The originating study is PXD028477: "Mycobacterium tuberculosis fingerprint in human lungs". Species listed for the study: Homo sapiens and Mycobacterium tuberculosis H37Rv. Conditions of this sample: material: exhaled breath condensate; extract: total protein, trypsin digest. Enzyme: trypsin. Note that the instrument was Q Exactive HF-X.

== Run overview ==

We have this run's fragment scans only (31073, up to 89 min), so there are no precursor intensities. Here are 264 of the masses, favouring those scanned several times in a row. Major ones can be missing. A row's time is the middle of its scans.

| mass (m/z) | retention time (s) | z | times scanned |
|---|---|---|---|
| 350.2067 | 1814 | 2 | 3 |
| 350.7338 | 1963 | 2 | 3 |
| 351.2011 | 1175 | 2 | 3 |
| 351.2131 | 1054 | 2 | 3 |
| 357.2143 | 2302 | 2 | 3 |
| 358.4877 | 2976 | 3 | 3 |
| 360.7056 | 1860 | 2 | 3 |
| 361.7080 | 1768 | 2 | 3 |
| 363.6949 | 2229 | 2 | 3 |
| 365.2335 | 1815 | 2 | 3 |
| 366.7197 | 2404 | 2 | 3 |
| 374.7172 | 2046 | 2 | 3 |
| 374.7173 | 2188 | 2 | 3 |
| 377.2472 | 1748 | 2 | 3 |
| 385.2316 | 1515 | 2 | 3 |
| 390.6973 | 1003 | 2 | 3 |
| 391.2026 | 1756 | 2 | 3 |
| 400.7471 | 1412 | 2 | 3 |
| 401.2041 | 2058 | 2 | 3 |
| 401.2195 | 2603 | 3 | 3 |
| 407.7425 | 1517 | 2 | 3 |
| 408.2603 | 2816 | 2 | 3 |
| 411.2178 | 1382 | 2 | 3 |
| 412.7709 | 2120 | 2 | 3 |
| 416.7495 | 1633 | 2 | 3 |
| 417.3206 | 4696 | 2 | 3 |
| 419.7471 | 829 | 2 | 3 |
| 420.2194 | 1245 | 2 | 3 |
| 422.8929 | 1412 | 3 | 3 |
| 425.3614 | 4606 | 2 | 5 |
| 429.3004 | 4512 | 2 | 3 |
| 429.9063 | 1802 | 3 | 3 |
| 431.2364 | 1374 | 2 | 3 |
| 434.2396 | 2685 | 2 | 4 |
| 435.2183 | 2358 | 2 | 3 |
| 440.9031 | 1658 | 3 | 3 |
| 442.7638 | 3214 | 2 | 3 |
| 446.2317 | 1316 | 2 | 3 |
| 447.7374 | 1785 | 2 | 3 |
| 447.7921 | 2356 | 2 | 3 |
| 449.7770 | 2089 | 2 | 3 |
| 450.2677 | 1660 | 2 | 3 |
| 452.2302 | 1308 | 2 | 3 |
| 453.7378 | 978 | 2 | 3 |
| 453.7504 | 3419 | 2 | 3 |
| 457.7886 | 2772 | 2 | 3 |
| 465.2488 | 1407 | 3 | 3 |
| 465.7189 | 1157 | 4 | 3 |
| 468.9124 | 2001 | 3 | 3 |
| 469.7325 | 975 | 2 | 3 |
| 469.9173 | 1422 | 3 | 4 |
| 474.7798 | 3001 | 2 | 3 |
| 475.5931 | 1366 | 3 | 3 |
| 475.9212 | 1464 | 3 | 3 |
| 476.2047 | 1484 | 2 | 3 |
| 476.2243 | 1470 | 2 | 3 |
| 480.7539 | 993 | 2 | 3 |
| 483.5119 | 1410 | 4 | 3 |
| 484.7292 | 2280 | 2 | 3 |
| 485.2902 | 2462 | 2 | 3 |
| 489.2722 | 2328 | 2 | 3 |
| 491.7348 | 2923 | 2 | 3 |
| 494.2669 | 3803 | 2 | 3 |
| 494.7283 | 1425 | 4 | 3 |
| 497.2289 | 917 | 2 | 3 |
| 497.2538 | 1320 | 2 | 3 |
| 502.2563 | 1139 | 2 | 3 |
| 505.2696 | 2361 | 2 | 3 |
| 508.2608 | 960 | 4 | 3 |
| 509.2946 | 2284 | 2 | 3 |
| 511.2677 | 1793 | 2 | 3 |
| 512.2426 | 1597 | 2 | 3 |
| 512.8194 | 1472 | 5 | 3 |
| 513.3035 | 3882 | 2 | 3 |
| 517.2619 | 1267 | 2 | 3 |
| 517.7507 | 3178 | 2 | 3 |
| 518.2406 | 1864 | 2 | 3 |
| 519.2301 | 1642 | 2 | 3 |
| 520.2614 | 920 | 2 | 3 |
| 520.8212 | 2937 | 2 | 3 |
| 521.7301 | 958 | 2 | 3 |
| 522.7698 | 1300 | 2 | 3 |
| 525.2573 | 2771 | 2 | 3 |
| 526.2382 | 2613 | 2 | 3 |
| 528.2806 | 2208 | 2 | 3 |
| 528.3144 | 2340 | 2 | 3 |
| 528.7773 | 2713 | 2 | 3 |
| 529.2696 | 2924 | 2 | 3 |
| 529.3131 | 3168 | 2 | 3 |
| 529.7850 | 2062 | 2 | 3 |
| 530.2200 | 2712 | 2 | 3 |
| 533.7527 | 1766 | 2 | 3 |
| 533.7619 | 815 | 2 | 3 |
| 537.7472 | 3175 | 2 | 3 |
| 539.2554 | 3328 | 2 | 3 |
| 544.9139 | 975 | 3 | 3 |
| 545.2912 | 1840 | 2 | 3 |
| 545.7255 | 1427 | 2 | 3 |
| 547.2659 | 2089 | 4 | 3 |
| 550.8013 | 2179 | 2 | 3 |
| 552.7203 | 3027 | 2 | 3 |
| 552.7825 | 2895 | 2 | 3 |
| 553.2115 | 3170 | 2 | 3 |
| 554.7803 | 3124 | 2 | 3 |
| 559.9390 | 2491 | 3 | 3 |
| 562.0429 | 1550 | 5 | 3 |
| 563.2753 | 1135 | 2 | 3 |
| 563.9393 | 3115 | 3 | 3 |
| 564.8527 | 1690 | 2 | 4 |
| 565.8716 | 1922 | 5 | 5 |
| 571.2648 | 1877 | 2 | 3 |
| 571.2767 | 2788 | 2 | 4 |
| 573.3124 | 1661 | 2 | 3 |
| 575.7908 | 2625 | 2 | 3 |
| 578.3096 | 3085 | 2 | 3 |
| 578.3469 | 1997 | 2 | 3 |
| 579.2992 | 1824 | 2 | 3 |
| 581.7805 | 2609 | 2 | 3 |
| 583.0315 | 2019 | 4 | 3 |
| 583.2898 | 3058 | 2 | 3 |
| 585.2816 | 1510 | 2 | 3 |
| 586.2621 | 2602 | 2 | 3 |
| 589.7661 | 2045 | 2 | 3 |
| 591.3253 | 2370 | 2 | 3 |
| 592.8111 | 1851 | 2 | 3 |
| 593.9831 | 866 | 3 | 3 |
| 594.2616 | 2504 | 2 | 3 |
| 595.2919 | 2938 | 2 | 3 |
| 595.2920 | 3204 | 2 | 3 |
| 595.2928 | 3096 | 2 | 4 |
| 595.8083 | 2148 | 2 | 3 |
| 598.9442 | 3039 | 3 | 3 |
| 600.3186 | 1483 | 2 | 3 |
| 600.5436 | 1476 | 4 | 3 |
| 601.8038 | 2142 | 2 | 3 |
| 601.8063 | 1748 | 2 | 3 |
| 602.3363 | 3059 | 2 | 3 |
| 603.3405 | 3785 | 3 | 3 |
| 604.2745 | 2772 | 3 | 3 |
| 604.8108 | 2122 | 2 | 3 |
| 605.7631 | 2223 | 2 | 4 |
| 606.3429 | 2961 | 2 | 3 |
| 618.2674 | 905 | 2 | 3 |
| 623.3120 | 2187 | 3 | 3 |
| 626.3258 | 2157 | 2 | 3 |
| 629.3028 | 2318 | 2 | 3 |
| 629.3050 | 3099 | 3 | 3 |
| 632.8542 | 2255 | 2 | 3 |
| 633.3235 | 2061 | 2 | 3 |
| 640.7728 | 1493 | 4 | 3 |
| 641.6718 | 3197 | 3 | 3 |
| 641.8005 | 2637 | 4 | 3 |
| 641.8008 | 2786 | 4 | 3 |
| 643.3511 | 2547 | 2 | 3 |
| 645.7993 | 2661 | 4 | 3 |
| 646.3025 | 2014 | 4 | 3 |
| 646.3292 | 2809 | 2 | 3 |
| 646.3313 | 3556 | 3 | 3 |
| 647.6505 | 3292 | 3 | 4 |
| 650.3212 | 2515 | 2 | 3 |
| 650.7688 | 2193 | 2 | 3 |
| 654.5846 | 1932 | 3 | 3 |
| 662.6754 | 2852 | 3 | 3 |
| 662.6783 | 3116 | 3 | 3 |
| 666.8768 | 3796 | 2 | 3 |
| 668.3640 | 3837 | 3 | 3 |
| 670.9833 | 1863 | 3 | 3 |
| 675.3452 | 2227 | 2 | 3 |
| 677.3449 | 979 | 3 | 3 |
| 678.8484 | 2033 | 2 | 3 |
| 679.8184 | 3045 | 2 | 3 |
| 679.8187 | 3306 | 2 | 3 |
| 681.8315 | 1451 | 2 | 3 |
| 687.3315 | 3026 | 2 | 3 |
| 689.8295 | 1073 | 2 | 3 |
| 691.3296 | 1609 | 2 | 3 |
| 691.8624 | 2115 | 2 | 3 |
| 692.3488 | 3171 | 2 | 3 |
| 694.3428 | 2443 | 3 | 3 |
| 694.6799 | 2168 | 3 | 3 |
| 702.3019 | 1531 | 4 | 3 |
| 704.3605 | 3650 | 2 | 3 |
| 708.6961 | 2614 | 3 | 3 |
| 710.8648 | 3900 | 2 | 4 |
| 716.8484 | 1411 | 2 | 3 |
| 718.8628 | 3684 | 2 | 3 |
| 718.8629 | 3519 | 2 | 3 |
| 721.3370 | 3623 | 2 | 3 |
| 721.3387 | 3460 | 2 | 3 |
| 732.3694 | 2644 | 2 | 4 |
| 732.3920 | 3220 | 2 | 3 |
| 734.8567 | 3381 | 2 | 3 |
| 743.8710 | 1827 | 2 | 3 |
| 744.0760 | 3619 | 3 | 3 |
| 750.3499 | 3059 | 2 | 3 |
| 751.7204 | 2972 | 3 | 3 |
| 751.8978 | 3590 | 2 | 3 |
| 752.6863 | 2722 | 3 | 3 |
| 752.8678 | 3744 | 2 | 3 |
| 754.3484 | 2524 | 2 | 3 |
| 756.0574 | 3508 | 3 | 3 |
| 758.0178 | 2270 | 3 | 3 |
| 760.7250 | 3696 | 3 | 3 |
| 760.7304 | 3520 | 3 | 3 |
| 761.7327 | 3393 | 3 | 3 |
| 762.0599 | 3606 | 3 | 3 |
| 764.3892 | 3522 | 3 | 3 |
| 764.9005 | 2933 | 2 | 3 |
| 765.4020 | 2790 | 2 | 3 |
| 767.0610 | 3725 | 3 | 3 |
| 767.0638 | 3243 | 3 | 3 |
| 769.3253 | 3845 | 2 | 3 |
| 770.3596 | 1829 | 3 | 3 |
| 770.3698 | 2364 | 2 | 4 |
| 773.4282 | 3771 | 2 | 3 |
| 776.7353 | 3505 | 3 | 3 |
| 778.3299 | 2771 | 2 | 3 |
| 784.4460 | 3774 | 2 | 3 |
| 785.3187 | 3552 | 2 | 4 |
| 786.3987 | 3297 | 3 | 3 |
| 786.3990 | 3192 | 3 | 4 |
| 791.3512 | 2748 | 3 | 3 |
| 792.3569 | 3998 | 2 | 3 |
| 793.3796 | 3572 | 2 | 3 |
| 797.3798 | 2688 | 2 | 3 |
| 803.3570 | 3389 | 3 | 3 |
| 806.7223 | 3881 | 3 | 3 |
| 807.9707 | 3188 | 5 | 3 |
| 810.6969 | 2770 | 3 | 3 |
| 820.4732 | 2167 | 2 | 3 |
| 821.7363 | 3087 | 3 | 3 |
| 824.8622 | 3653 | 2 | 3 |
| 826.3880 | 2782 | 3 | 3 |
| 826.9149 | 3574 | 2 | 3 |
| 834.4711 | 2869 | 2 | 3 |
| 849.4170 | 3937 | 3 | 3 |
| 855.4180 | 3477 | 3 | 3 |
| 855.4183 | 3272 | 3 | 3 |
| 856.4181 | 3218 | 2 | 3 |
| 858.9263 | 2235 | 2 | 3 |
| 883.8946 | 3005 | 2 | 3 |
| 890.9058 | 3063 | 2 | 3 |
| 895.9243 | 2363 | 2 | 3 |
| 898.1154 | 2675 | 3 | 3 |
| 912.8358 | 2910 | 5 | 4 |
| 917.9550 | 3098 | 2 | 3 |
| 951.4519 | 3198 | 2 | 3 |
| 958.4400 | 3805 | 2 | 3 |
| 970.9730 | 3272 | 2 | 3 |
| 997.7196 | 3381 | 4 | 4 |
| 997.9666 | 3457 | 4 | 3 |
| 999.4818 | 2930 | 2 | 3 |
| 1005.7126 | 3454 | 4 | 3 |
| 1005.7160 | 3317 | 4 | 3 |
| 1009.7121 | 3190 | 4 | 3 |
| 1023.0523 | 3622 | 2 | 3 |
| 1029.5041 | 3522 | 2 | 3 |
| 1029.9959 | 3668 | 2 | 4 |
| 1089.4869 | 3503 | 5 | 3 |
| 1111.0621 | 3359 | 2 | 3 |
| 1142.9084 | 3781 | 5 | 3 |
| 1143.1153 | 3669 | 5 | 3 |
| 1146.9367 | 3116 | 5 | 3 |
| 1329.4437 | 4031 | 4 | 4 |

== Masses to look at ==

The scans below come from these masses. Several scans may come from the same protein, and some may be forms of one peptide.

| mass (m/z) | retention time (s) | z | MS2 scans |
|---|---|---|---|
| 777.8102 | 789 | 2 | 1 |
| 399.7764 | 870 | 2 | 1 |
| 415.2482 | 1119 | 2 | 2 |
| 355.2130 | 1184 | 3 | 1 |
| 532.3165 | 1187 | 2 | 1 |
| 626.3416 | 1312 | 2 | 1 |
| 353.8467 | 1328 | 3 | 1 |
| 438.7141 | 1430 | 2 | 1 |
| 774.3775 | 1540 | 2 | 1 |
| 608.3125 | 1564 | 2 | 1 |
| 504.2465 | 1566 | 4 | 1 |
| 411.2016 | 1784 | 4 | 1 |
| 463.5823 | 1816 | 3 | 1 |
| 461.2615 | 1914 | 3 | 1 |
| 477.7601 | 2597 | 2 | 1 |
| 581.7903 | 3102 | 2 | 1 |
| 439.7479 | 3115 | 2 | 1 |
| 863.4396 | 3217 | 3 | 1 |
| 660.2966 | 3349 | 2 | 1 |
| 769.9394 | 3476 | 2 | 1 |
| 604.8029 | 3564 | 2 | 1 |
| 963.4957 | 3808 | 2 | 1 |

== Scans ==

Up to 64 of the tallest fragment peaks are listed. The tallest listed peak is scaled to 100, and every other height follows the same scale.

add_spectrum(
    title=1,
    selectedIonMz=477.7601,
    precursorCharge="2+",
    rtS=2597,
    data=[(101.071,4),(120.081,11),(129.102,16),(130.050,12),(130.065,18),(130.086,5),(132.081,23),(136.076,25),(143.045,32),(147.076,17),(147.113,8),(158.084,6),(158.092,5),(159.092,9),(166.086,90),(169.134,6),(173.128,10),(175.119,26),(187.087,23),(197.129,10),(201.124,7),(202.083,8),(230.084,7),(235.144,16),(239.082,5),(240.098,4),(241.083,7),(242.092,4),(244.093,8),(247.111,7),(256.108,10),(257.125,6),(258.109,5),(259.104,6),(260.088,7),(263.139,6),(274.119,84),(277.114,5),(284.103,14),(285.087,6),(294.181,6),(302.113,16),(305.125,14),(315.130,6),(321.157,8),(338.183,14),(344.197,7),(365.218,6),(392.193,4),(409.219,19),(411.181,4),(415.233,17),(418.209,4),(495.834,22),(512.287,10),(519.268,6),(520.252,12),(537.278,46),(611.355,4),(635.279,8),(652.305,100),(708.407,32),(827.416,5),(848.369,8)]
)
Proposed peptide: VM(+15.99)PVFAFK
Chance of being right: 0.90
Source protein: Cytochrome bc1 complex cytochrome b subunit (qcrB, P9WP37, Mycobacterium tuberculosis)
Marked peaks:
- 708.407: y6
- 129.102: y1-H2O
- 120.081: imm F
- 512.287: y4
- 147.113: y1
- 247.111: b2
- 365.218: y3
- 294.181: y2
- 130.086: y1-NH3
- 611.355: y5

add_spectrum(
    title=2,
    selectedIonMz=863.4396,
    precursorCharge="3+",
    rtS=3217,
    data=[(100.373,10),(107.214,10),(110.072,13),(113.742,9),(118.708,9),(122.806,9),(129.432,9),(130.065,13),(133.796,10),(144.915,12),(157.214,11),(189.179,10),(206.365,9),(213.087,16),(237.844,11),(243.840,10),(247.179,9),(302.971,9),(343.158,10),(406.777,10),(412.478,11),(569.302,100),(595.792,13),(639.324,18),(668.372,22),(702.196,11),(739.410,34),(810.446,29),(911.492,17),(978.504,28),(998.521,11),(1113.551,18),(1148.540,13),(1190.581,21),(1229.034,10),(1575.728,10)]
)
Proposed peptide: YPQHLPELPDIATDSTAAVPAPER
Chance of being right: 0.90
Source protein: Probable nonspecific lipid-transfer protein (Rv1627c, O06144, Mycobacterium tuberculosis)
Marked peaks:
- 569.302: y5
- 739.410: y7
- 810.446: y8
- 978.504: b8
- 668.372: y6
- 1190.581: b10
- 1113.551: y11
- 639.324: b5
- 911.492: y9
- 213.087: int. PD
- 595.792: b10++
- 110.072: imm H
- 998.521: y10

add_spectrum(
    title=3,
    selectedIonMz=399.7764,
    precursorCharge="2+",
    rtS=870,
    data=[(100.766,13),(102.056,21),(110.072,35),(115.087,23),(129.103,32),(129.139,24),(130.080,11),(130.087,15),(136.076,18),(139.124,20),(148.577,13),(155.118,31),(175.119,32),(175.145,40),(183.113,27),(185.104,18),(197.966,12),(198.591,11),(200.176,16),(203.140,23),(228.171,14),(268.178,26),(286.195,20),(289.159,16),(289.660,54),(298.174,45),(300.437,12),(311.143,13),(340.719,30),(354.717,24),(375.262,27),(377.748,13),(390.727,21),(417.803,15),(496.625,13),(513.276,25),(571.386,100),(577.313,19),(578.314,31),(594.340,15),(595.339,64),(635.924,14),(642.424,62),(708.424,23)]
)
Proposed peptide: none found

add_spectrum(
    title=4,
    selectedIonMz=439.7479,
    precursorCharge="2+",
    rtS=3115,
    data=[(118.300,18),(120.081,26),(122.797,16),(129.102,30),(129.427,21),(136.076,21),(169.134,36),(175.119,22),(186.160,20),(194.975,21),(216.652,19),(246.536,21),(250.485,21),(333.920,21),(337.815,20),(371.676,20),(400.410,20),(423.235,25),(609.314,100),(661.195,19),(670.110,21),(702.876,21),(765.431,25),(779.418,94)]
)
Proposed peptide: VGLWTFR
Chance of being right: 0.90
Source protein: Alpha-1,4-glucan:maltose-1-phosphate maltosyltransferase (glgE, P9WQ17, Mycobacterium tuberculosis)
Marked peaks:
- 609.314: y4
- 779.418: y6
- 129.102: a2
- 120.081: imm F
- 423.235: y3
- 175.119: y1

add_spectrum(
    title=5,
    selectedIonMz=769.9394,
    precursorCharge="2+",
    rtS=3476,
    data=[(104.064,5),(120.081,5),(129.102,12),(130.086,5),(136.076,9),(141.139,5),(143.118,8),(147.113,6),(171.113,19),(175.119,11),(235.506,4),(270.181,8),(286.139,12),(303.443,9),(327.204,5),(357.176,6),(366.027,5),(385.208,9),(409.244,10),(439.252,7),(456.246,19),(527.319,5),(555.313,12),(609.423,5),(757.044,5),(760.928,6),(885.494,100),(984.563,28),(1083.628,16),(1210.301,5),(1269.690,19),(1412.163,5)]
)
Proposed peptide: AVVGEVVPVSAAVWR
Chance of being right: 0.99
Source protein: Alpha-1,4-glucan:maltose-1-phosphate maltosyltransferase (glgE, P9WQ17, Mycobacterium tuberculosis)
Marked peaks:
- 885.494: y8
- 984.563: y9
- 1269.690: y12
- 171.113: b2
- 456.246: b5
- 1083.628: y10
- 555.313: b6
- 286.139: int. VGE
- 175.119: y1
- 385.208: int. VVGE
- 270.181: b3
- 143.118: a2
- 760.928: precursor-H2O++
- 527.319: a6
- 327.204: b4

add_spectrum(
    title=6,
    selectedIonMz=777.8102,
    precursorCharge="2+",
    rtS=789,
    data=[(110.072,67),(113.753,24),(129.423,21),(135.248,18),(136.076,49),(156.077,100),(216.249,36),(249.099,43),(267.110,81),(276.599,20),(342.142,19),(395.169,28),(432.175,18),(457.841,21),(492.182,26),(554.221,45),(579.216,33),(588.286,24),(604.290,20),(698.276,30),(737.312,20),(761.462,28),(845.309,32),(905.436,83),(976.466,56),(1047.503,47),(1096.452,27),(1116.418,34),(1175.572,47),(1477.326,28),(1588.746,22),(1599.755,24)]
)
Proposed peptide: EHQDSIM(+15.99)GSPDGEH
Chance of being right: 0.99
Source protein: Cytochrome bc1 complex cytochrome b subunit (qcrB, P9WP37, Mycobacterium tuberculosis)
Marked peaks:
- 156.077: y1
- 267.110: b2
- 110.072: imm H
- 554.221: y5
- 249.099: b2-H2O
- 579.216: b5-H2O
- 845.309: y8
- 698.276: y7
- 395.169: b3
- 1096.452: y11-CH4SO
- 492.182: b4-H2O
- 342.142: y3

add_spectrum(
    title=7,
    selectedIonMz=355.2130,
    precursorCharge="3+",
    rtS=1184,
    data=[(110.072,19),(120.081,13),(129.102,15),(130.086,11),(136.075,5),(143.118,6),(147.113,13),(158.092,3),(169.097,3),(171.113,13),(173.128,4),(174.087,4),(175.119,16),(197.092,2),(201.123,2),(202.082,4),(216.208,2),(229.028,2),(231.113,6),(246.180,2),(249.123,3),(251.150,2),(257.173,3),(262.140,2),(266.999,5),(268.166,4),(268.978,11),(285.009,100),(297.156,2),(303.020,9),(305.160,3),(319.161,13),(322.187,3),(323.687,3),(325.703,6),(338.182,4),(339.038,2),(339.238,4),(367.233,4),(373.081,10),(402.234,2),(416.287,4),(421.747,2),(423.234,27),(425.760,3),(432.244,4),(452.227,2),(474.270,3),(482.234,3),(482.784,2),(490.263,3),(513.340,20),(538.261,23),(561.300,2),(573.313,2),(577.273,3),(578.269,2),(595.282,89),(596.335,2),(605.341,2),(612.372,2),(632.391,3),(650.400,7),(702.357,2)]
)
Proposed peptide: VNSIHPGLVK
Chance of being right: 0.99
Source protein: 3-alpha-(or 20-beta)-hydroxysteroid dehydrogenase (fabG3, P9WGT1, Mycobacterium tuberculosis)
Marked peaks:
- 513.340: y5
- 110.072: imm H
- 129.102: y1-H2O
- 147.113: y1
- 130.086: y1-NH3
- 650.400: y6
- 325.703: y6++
- 416.287: y4
- 257.173: y5++
- 474.270: y9-NH3++
- 425.760: y8++
- 482.784: y9++
- 246.180: y2
- 197.092: b2-NH3

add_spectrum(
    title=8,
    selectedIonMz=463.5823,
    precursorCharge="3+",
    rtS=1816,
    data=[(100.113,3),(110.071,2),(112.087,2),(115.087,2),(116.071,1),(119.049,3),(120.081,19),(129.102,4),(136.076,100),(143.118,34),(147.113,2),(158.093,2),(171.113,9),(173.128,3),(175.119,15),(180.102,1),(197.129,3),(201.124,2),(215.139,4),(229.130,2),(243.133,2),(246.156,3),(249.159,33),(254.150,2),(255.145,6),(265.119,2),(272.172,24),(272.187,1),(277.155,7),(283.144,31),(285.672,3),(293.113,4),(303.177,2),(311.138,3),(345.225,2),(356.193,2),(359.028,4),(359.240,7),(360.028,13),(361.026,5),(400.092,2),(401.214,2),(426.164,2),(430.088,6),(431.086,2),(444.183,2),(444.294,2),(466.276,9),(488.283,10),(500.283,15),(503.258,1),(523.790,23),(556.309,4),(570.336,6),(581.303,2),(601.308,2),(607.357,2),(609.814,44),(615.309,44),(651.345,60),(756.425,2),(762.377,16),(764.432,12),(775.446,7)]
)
Proposed peptide: GLGDDRPAYVGIR
Chance of being right: 0.99
Source protein: Probable integral membrane protein (Rv1678, O53925, Mycobacterium tuberculosis)
Marked peaks:
- 136.076: imm Y
- 609.814: y11++
- 143.118: a2
- 523.790: y9++
- 175.119: y1
- 171.113: b2
- 466.276: y8++
- 775.446: y7
- 112.087: imm R-NH3
- 158.093: y1-NH3
- 581.303: y10++
- 345.225: y3
- 444.294: y4
- 601.308: y11-NH3++
- 607.357: y5
- 444.183: int. GDDR
Another precursor seems to contribute: YFDVEPR, 2+, precursor 463.23. Ions: y2 272.172, b2 311.138, y3 401.214, b3 426.164, y4 500.283, y5 615.309, y6 762.377

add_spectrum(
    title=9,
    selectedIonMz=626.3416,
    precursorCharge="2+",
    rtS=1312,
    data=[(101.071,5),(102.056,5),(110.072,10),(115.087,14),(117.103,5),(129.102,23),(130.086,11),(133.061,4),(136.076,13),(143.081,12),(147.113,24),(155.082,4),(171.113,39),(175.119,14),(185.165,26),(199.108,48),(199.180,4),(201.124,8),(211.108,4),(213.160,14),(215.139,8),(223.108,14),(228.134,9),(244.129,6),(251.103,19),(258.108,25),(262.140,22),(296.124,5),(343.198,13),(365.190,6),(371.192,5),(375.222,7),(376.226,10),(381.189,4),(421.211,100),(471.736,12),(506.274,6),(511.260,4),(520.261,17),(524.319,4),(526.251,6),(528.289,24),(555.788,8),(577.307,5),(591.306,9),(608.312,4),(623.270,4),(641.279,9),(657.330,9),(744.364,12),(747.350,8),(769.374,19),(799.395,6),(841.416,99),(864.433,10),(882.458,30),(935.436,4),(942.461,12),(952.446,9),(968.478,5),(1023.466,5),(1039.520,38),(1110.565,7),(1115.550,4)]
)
Proposed peptide: VLPTPSEPQQR
Chance of being right: 0.99
Source protein: Alpha-1,4-glucan:maltose-1-phosphate maltosyltransferase (glgE, P9WQ17, Mycobacterium tuberculosis)
Marked peaks:
- 421.211: y7++
- 841.416: y7
- 199.108: int. PT
- 171.113: int. PT-CO
- 1039.520: y9
- 185.165: a2
- 528.289: y4
- 520.261: y9++
- 213.160: b2
- 175.119: y1
- 744.364: y6
- 942.461: y8
- 471.736: y8++
- 657.330: y5
- 102.056: imm E
- 101.071: imm Q
- 511.260: y4-NH3
Another precursor seems to contribute: AADILKDESYK, 2+, precursor 626.82. Ions: b2 143.081, y1 147.113, b3 258.108, b4 371.192, y4 526.251, y5 641.279, y6 769.374, y7 882.458, y9 1110.565

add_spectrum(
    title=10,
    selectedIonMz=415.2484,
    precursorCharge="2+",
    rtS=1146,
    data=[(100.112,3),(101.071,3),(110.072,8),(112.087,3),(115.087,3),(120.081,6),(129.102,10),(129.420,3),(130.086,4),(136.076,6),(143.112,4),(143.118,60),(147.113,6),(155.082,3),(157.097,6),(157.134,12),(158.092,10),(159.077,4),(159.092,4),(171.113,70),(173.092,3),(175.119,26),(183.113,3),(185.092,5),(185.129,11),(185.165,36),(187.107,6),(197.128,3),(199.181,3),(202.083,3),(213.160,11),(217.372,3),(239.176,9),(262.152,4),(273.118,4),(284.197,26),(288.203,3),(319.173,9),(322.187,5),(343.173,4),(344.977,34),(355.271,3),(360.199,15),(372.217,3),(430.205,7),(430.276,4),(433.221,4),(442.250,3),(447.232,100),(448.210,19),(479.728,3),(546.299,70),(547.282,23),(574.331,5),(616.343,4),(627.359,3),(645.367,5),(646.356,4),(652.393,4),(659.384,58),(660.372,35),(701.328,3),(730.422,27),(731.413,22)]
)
Proposed peptide: VALVSGGAR
Chance of being right: 0.99
Source protein: 3-alpha-(or 20-beta)-hydroxysteroid dehydrogenase (fabG3, P9WGT1, Mycobacterium tuberculosis)
Marked peaks:
- 447.232: y5
- 171.113: b2
- 546.299: y6
- 143.118: a2
- 659.384: y7
- 185.165: int. LV-CO
- 730.422: y8
- 175.119: y1
- 284.197: b3
- 360.199: y4
- 157.134: int. AL-CO
- 213.160: int. LV
- 185.129: int. AL
- 158.092: y1-NH3
- 430.205: y5-NH3
- 187.107: int. VS
- 273.118: int. SGGA
- 343.173: y4-NH3
- 202.083: int. SGG
- 112.087: imm R-NH3

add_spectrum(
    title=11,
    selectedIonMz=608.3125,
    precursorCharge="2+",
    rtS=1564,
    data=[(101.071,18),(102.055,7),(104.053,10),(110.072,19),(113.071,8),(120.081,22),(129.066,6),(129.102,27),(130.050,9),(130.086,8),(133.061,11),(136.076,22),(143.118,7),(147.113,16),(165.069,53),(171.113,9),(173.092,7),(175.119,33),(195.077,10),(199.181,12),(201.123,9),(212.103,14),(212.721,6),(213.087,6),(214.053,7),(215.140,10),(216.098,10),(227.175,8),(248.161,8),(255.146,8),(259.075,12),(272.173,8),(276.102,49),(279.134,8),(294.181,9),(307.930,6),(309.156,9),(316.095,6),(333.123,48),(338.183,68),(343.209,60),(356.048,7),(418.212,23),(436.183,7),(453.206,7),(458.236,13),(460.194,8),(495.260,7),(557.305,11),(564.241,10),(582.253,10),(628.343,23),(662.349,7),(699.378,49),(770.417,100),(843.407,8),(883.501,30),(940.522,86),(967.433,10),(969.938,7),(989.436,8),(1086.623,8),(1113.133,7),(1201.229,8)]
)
Proposed peptide: M(+15.99)QGIAAAVDAPR
Chance of being right: 0.99
Source protein: Arginine deiminase (arcA, P9WQ05, Mycobacterium tuberculosis)
Marked peaks:
- 770.417: y8
- 940.522: y10
- 343.209: y3
- 276.102: b2
- 699.378: y7
- 333.123: b3
- 175.119: y1
- 883.501: y9
- 628.343: y6
- 101.071: imm Q
- 212.103: b2-CH4SO
- 458.236: y4
- 259.075: b2-NH3
- 557.305: y5
- 104.053: imm M
- 171.113: int. GI
- 272.173: y2
- 255.146: y2-NH3
- 143.118: int. GI-CO
- 316.095: b3-NH3

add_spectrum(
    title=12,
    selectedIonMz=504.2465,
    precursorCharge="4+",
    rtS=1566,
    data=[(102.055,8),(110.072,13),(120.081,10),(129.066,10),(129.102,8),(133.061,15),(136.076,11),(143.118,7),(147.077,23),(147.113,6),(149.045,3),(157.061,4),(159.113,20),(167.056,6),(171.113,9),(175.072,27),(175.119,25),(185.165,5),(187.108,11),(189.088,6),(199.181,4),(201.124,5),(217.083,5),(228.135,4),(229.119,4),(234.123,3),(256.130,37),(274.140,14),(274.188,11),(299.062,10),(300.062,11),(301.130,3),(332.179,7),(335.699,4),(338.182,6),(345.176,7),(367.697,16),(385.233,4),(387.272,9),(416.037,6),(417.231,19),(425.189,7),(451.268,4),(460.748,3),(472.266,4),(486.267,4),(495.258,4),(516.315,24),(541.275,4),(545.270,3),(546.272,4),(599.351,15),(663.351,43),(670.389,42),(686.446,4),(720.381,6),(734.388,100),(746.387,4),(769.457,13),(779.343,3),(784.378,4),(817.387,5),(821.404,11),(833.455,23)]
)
Proposed peptide: SERPAFELHYPHM(+15.99)VER
Chance of being right: 0.90
Source protein: Probable cytochrome c oxidase subunit 1 (ctaD, P9WP71, Mycobacterium tuberculosis)
Marked peaks:
- 175.119: y1
- 110.072: imm H
- 821.404: y13++
- 136.076: imm Y
- 120.081: imm F
- 102.055: imm E
- 720.381: y6-CH4SO
- 189.088: a2
- 217.083: b2
- 817.387: b7
- 541.275: b5
- 784.378: y6
- 486.267: y4-CH4SO
Another precursor seems to contribute: SSVAM(+15.99)ELVR, 2+, precursor 504.26. Ions: b2 175.072, b3 274.140, y2 274.188, b4 345.176, y3 387.272, y4 516.315, y5 663.351, y6 734.388, y7 833.455

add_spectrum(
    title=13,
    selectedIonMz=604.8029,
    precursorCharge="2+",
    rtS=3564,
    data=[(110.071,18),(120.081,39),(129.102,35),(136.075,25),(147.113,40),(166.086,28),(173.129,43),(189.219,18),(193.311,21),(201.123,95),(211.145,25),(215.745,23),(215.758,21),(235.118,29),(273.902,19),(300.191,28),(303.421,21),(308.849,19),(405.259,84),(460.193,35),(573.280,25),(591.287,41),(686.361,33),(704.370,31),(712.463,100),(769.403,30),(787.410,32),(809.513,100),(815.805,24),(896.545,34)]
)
Proposed peptide: unidentified
Some peaks fit a peptide that may have been co-isolated: ENPHILTLSPPILLEK, 3+, precursor 605.35. Ions: y1 147.113, b5 591.287, b6 704.370, y6 712.463, y7 809.513, y8 896.545

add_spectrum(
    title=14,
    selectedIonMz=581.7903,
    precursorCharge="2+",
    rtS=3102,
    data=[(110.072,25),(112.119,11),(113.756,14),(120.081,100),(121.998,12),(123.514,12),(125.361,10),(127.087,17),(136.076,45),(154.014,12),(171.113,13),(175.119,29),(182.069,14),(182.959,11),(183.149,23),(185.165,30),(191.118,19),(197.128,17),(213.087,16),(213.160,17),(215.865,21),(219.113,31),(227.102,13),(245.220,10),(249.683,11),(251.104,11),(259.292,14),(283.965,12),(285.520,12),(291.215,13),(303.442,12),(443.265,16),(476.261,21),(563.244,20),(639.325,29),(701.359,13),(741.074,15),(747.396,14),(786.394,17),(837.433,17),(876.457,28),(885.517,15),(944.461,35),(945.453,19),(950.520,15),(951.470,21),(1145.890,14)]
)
Proposed peptide: FASAFYGPFR
Chance of being right: 0.80
Close rivals: something else (prob. 0.20)
Source protein: Delta-aminolevulinic acid dehydratase (hemB, P9WMP5, Mycobacterium tuberculosis), if the peptide is right
Marked peaks:
- 120.081: imm F
- 136.076: imm Y
- 944.461: y8
- 219.113: b2
- 175.119: y1
- 639.325: y5
- 476.261: y4
- 191.118: a2
- 786.394: y6

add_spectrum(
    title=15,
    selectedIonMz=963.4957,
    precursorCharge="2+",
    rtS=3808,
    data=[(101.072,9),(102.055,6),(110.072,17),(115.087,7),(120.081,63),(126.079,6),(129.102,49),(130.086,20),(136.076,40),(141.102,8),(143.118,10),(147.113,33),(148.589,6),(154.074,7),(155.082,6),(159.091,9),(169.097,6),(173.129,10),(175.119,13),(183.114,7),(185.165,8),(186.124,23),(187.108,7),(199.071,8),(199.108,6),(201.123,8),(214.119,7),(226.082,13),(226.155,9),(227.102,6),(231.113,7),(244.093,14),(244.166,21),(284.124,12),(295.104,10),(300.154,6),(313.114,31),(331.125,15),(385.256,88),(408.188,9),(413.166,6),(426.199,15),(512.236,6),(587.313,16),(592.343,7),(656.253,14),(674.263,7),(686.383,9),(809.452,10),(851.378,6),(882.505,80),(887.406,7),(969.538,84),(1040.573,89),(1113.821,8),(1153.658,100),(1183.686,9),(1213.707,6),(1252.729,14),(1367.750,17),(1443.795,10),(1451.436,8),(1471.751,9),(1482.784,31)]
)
Proposed peptide: ENSIDDVLASPVVSDPLR
Chance of being right: 0.99
Source protein: Probable nonspecific lipid-transfer protein (Rv1627c, O06144, Mycobacterium tuberculosis)
Marked peaks:
- 1153.658: y11
- 1040.573: y10
- 385.256: y3
- 969.538: y9
- 882.505: y8
- 1482.784: y14
- 313.114: b3-H2O
- 1367.750: y13
- 587.313: y5
- 331.125: b3
- 426.199: b4-H2O
- 656.253: b6-H2O
- 1252.729: y12
- 244.093: b2
- 226.082: b2-H2O
- 175.119: y1
- 173.129: int. SI-CO
- 686.383: y6
- 201.123: int. SI
- 674.263: b6
- 187.108: int. VS
- 183.114: int. SI-H2O
- 102.055: a1
- 169.097: int. VS-H2O

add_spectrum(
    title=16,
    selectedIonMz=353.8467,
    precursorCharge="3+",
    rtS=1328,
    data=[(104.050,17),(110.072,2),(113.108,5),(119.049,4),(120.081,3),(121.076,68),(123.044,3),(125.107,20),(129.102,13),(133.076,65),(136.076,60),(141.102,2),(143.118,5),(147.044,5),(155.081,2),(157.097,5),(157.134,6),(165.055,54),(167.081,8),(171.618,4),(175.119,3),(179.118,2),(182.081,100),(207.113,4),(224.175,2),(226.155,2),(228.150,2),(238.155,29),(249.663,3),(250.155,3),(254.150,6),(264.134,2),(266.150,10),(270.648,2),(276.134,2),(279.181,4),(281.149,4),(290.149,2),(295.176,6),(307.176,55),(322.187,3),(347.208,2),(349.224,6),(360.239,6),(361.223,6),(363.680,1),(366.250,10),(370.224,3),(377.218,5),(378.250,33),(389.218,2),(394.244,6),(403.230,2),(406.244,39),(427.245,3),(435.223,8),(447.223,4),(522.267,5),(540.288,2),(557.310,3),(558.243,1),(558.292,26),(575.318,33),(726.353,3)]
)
Proposed peptide: YGIDAHIDR
Chance of being right: 0.90
Source protein: Mycothione reductase (mtr, P9WHH3, Mycobacterium tuberculosis)
Marked peaks:
- 136.076: imm Y
- 726.353: y6
- 175.119: y1
- 403.230: y3
- 540.288: y4
- 270.648: y4++
- 110.072: imm H
- 290.149: y2
- 363.680: y6++

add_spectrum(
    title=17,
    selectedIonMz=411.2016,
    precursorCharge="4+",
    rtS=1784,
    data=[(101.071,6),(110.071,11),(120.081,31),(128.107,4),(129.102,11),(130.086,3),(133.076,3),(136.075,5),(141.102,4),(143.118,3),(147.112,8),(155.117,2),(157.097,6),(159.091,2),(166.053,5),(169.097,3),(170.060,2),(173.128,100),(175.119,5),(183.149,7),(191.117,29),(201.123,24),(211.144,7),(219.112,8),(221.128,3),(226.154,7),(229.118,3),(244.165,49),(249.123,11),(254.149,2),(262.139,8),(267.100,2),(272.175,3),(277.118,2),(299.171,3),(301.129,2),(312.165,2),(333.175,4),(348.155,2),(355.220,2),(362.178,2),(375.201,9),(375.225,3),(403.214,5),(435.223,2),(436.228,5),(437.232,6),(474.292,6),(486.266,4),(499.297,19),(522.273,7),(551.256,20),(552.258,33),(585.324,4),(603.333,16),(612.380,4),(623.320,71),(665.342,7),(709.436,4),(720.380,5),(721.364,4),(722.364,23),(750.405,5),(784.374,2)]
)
Proposed peptide: no reliable match

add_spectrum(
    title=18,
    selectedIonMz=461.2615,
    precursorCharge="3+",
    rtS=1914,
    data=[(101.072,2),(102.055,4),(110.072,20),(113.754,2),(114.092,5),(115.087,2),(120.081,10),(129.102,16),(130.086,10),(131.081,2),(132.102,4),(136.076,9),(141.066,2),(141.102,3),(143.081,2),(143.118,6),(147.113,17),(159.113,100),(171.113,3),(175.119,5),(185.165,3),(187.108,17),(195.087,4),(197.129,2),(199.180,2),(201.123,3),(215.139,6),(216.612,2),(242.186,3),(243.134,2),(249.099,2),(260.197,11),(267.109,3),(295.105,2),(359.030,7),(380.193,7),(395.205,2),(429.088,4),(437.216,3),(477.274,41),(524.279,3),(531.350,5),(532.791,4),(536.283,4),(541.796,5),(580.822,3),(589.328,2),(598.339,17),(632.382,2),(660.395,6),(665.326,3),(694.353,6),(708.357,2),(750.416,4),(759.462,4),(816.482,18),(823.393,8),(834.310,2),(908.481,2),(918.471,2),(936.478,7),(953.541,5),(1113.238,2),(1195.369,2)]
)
Proposed peptide: SVLEHGVETGIIK
Chance of being right: 0.99
Source protein: Cytochrome bc1 complex cytochrome b subunit (qcrB, P9WP37, Mycobacterium tuberculosis)
Marked peaks:
- 159.113: a2
- 477.274: y9++
- 110.072: imm H
- 816.482: y8
- 598.339: y11++
- 147.113: y1
- 187.108: b2
- 129.102: y1-H2O
- 260.197: y2
- 130.086: y1-NH3
- 380.193: int. LEH
- 143.118: int. GI-CO
- 215.139: int. LE-CO
- 660.395: y6
- 531.350: y5
- 953.541: y9
- 541.796: y10++
- 532.791: y10-H2O++
- 102.055: imm E
- 195.087: int. HG
- 759.462: y7
- 171.113: int. GI
- 242.186: y2-H2O
- 267.109: int. EH
- 437.216: int. LEHG
- 589.328: y11-H2O++
- 243.134: int. LE
- 249.099: int. EH-H2O

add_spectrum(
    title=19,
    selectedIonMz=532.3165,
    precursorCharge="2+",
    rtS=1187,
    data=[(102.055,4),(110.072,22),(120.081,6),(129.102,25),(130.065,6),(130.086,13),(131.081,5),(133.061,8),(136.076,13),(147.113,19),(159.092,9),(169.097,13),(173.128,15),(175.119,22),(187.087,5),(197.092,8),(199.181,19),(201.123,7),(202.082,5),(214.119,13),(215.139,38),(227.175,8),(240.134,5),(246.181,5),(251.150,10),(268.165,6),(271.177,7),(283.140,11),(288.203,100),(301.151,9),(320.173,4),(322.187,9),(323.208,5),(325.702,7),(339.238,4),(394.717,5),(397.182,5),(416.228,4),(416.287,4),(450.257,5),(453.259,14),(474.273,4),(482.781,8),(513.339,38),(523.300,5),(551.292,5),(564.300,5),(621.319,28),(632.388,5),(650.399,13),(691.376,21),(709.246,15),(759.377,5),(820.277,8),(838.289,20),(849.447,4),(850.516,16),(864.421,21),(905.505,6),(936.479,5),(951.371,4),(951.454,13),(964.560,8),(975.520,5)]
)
The same neutral mass as scan 7, at another charge and at about the same time. The peaks in common include scan 7's y1, y2, y4, y5, y6, y6++ and y9++.
Proposed peptide: VNSIHPGLVK
Chance of being right: 0.99
Source protein: 3-alpha-(or 20-beta)-hydroxysteroid dehydrogenase (fabG3, P9WGT1, Mycobacterium tuberculosis)
Marked peaks:
- 513.339: y5
- 129.102: y1-H2O
- 110.072: imm H
- 147.113: y1
- 850.516: y8
- 650.399: y6
- 130.086: y1-NH3
- 214.119: b2
- 283.140: b3-H2O
- 301.151: b3
- 197.092: b2-NH3
- 482.781: y9++
- 964.560: y9
- 325.702: y6++
- 268.165: int. PGL
- 523.300: a5
- 551.292: b5
- 246.181: y2
- 450.257: b9-H2O++
- 416.287: y4
- 474.273: y9-NH3++

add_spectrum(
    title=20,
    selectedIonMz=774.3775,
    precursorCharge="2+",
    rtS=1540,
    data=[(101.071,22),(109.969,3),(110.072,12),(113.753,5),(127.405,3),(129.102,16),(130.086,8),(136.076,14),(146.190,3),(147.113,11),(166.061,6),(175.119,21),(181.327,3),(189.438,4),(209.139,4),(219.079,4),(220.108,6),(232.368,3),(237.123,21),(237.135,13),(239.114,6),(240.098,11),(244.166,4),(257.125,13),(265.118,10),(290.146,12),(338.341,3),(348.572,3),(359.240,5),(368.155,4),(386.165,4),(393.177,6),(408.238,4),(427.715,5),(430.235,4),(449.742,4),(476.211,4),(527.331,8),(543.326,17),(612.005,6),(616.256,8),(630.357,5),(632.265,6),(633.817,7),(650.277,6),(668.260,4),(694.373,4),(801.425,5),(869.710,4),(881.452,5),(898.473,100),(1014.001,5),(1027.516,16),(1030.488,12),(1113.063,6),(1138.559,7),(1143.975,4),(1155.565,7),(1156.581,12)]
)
Proposed peptide: TYQQEPGNAAEALR
Chance of being right: 0.99
Source protein: Delta-aminolevulinic acid dehydratase (hemB, P9WMP5, Mycobacterium tuberculosis)
Marked peaks:
- 898.473: y9
- 101.071: imm Q
- 175.119: y1
- 237.123: a2
- 1027.516: y10
- 136.076: imm Y
- 257.125: int. QQ
- 265.118: b2
- 1155.565: y11
- 632.265: b5-H2O
- 650.277: b5
- 393.177: b3
- 359.240: y3
- 881.452: y9-NH3
- 630.357: y6
- 801.425: y8
- 449.742: y9++
- 368.155: int. QQE-H2O
- 386.165: int. QQE

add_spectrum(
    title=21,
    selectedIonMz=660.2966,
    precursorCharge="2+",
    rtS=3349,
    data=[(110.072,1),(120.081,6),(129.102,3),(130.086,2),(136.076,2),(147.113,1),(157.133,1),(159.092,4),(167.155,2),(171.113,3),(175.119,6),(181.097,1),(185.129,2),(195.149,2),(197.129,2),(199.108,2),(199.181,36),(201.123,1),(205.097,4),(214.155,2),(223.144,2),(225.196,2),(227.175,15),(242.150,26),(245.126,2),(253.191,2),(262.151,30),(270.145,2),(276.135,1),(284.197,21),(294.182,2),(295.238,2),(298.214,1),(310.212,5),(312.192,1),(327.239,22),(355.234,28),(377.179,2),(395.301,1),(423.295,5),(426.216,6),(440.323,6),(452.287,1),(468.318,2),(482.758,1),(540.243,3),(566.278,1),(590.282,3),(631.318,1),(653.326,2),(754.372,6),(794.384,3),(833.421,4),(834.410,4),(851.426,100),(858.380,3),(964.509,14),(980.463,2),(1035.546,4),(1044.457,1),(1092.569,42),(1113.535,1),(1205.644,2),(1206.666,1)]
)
Proposed peptide: FGAWYEM(+15.99)FPR
Chance of being right: 0.90
Source protein: Alpha-1,4-glucan:maltose-1-phosphate maltosyltransferase (glgE, P9WQ17, Mycobacterium tuberculosis)
Marked peaks:
- 120.081: imm F
- 175.119: y1
- 159.092: imm W
- 205.097: b2
- 858.380: y6
- 794.384: y6-CH4SO
- 136.076: imm Y
- 980.463: y7-CH4SO
- 276.135: b3
- 631.318: y5-CH4SO
- 566.278: y4
- 1044.457: y7
Another precursor seems to contribute: LLGALPTLYDSR, 2+, precursor 659.87. Ions: b2 227.175, y2 262.151, b3 284.197, b4 355.234, y3 377.179, b5 468.318, y4 540.243, y5 653.326, y6 754.372, y7 851.426, y8 964.509, y9 1035.546, y10 1092.569, y11 1205.644

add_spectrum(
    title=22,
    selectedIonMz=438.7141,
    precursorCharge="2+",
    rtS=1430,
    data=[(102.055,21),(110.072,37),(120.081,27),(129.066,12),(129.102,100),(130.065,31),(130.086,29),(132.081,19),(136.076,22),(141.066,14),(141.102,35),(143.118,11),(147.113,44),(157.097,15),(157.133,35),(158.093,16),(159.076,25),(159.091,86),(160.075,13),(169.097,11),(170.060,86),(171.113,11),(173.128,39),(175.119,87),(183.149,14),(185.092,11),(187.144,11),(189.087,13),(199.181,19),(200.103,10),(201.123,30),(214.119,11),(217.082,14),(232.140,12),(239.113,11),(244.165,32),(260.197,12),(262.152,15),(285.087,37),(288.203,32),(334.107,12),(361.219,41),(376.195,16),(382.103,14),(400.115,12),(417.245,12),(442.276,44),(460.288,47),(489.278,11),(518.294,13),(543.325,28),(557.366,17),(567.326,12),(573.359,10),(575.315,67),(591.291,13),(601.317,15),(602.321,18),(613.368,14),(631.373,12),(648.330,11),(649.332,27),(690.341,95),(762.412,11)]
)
Proposed peptide: WDDVVSR
Chance of being right: 0.99
Source protein: Mycothione reductase (mtr, P9WHH3, Mycobacterium tuberculosis)
Marked peaks:
- 690.341: y6
- 175.119: y1
- 159.091: imm W
- 575.315: y5
- 460.288: y4
- 442.276: y4-H2O
- 361.219: y3
- 158.093: y1-NH3
- 262.152: y2

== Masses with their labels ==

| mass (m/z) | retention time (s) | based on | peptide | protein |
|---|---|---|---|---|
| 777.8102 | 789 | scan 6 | EHQDSIM(+15.99)GSPDGEH | qcrB |
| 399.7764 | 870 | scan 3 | unlabelled | - |
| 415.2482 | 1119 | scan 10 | VALVSGGAR | fabG3 |
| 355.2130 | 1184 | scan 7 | VNSIHPGLVK | fabG3 |
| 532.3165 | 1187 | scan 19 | VNSIHPGLVK | fabG3 |
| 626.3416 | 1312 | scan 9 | VLPTPSEPQQR | glgE |
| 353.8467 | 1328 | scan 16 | YGIDAHIDR | mtr |
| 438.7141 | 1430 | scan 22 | WDDVVSR | mtr |
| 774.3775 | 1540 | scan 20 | TYQQEPGNAAEALR | hemB |
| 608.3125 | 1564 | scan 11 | M(+15.99)QGIAAAVDAPR | arcA |
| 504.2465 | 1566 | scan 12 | SERPAFELHYPHM(+15.99)VER | ctaD |
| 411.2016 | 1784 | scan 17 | unlabelled | - |
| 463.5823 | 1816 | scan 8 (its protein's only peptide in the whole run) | GLGDDRPAYVGIR | Probable integral membrane protein (O53925) (rests on one peptide) |
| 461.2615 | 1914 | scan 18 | SVLEHGVETGIIK | qcrB |
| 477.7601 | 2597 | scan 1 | VM(+15.99)PVFAFK | qcrB |
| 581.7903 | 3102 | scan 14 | FASAFYGPFR (uncertain) | hemB, if the peptide is right |
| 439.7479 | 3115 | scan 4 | VGLWTFR | glgE |
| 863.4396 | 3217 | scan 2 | YPQHLPELPDIATDSTAAVPAPER | Probable nonspecific lipid-transfer protein (O06144) |
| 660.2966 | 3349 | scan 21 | FGAWYEM(+15.99)FPR | glgE |
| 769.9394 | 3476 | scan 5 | AVVGEVVPVSAAVWR | glgE |
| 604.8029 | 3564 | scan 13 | unlabelled | - |
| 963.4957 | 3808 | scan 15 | ENSIDDVLASPVVSDPLR | Probable nonspecific lipid-transfer protein (O06144) |

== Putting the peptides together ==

- Scans 1, 6 and 18: 3 peptides of Cytochrome bc1 complex cytochrome b subunit (qcrB, P9WP37, Mycobacterium tuberculosis). These scans cover residues 258-265, 444-456 and 536-549 of its 549 residues.
- Scans 2 and 15: 2 peptides of Probable nonspecific lipid-transfer protein (Rv1627c, O06144, Mycobacterium tuberculosis). These scans cover residues 190-207 and 252-275 of its 402 residues.
- Scans 4, 5, 9 and 21: 4 peptides of Alpha-1,4-glucan:maltose-1-phosphate maltosyltransferase (glgE, P9WQ17, Mycobacterium tuberculosis). These scans cover residues 36-50, 80-90, 116-122 and 231-240 of its 701 residues.
- Scans 7, 10 and 19: 2 peptides of 3-alpha-(or 20-beta)-hydroxysteroid dehydrogenase (fabG3, P9WGT1, Mycobacterium tuberculosis). These scans cover residues 9-17 and 178-187 of its 260 residues.
- Scans 16 and 22: 2 peptides of Mycothione reductase (mtr, P9WHH3, Mycobacterium tuberculosis). These scans cover residues 66-74 and 77-83 of its 459 residues.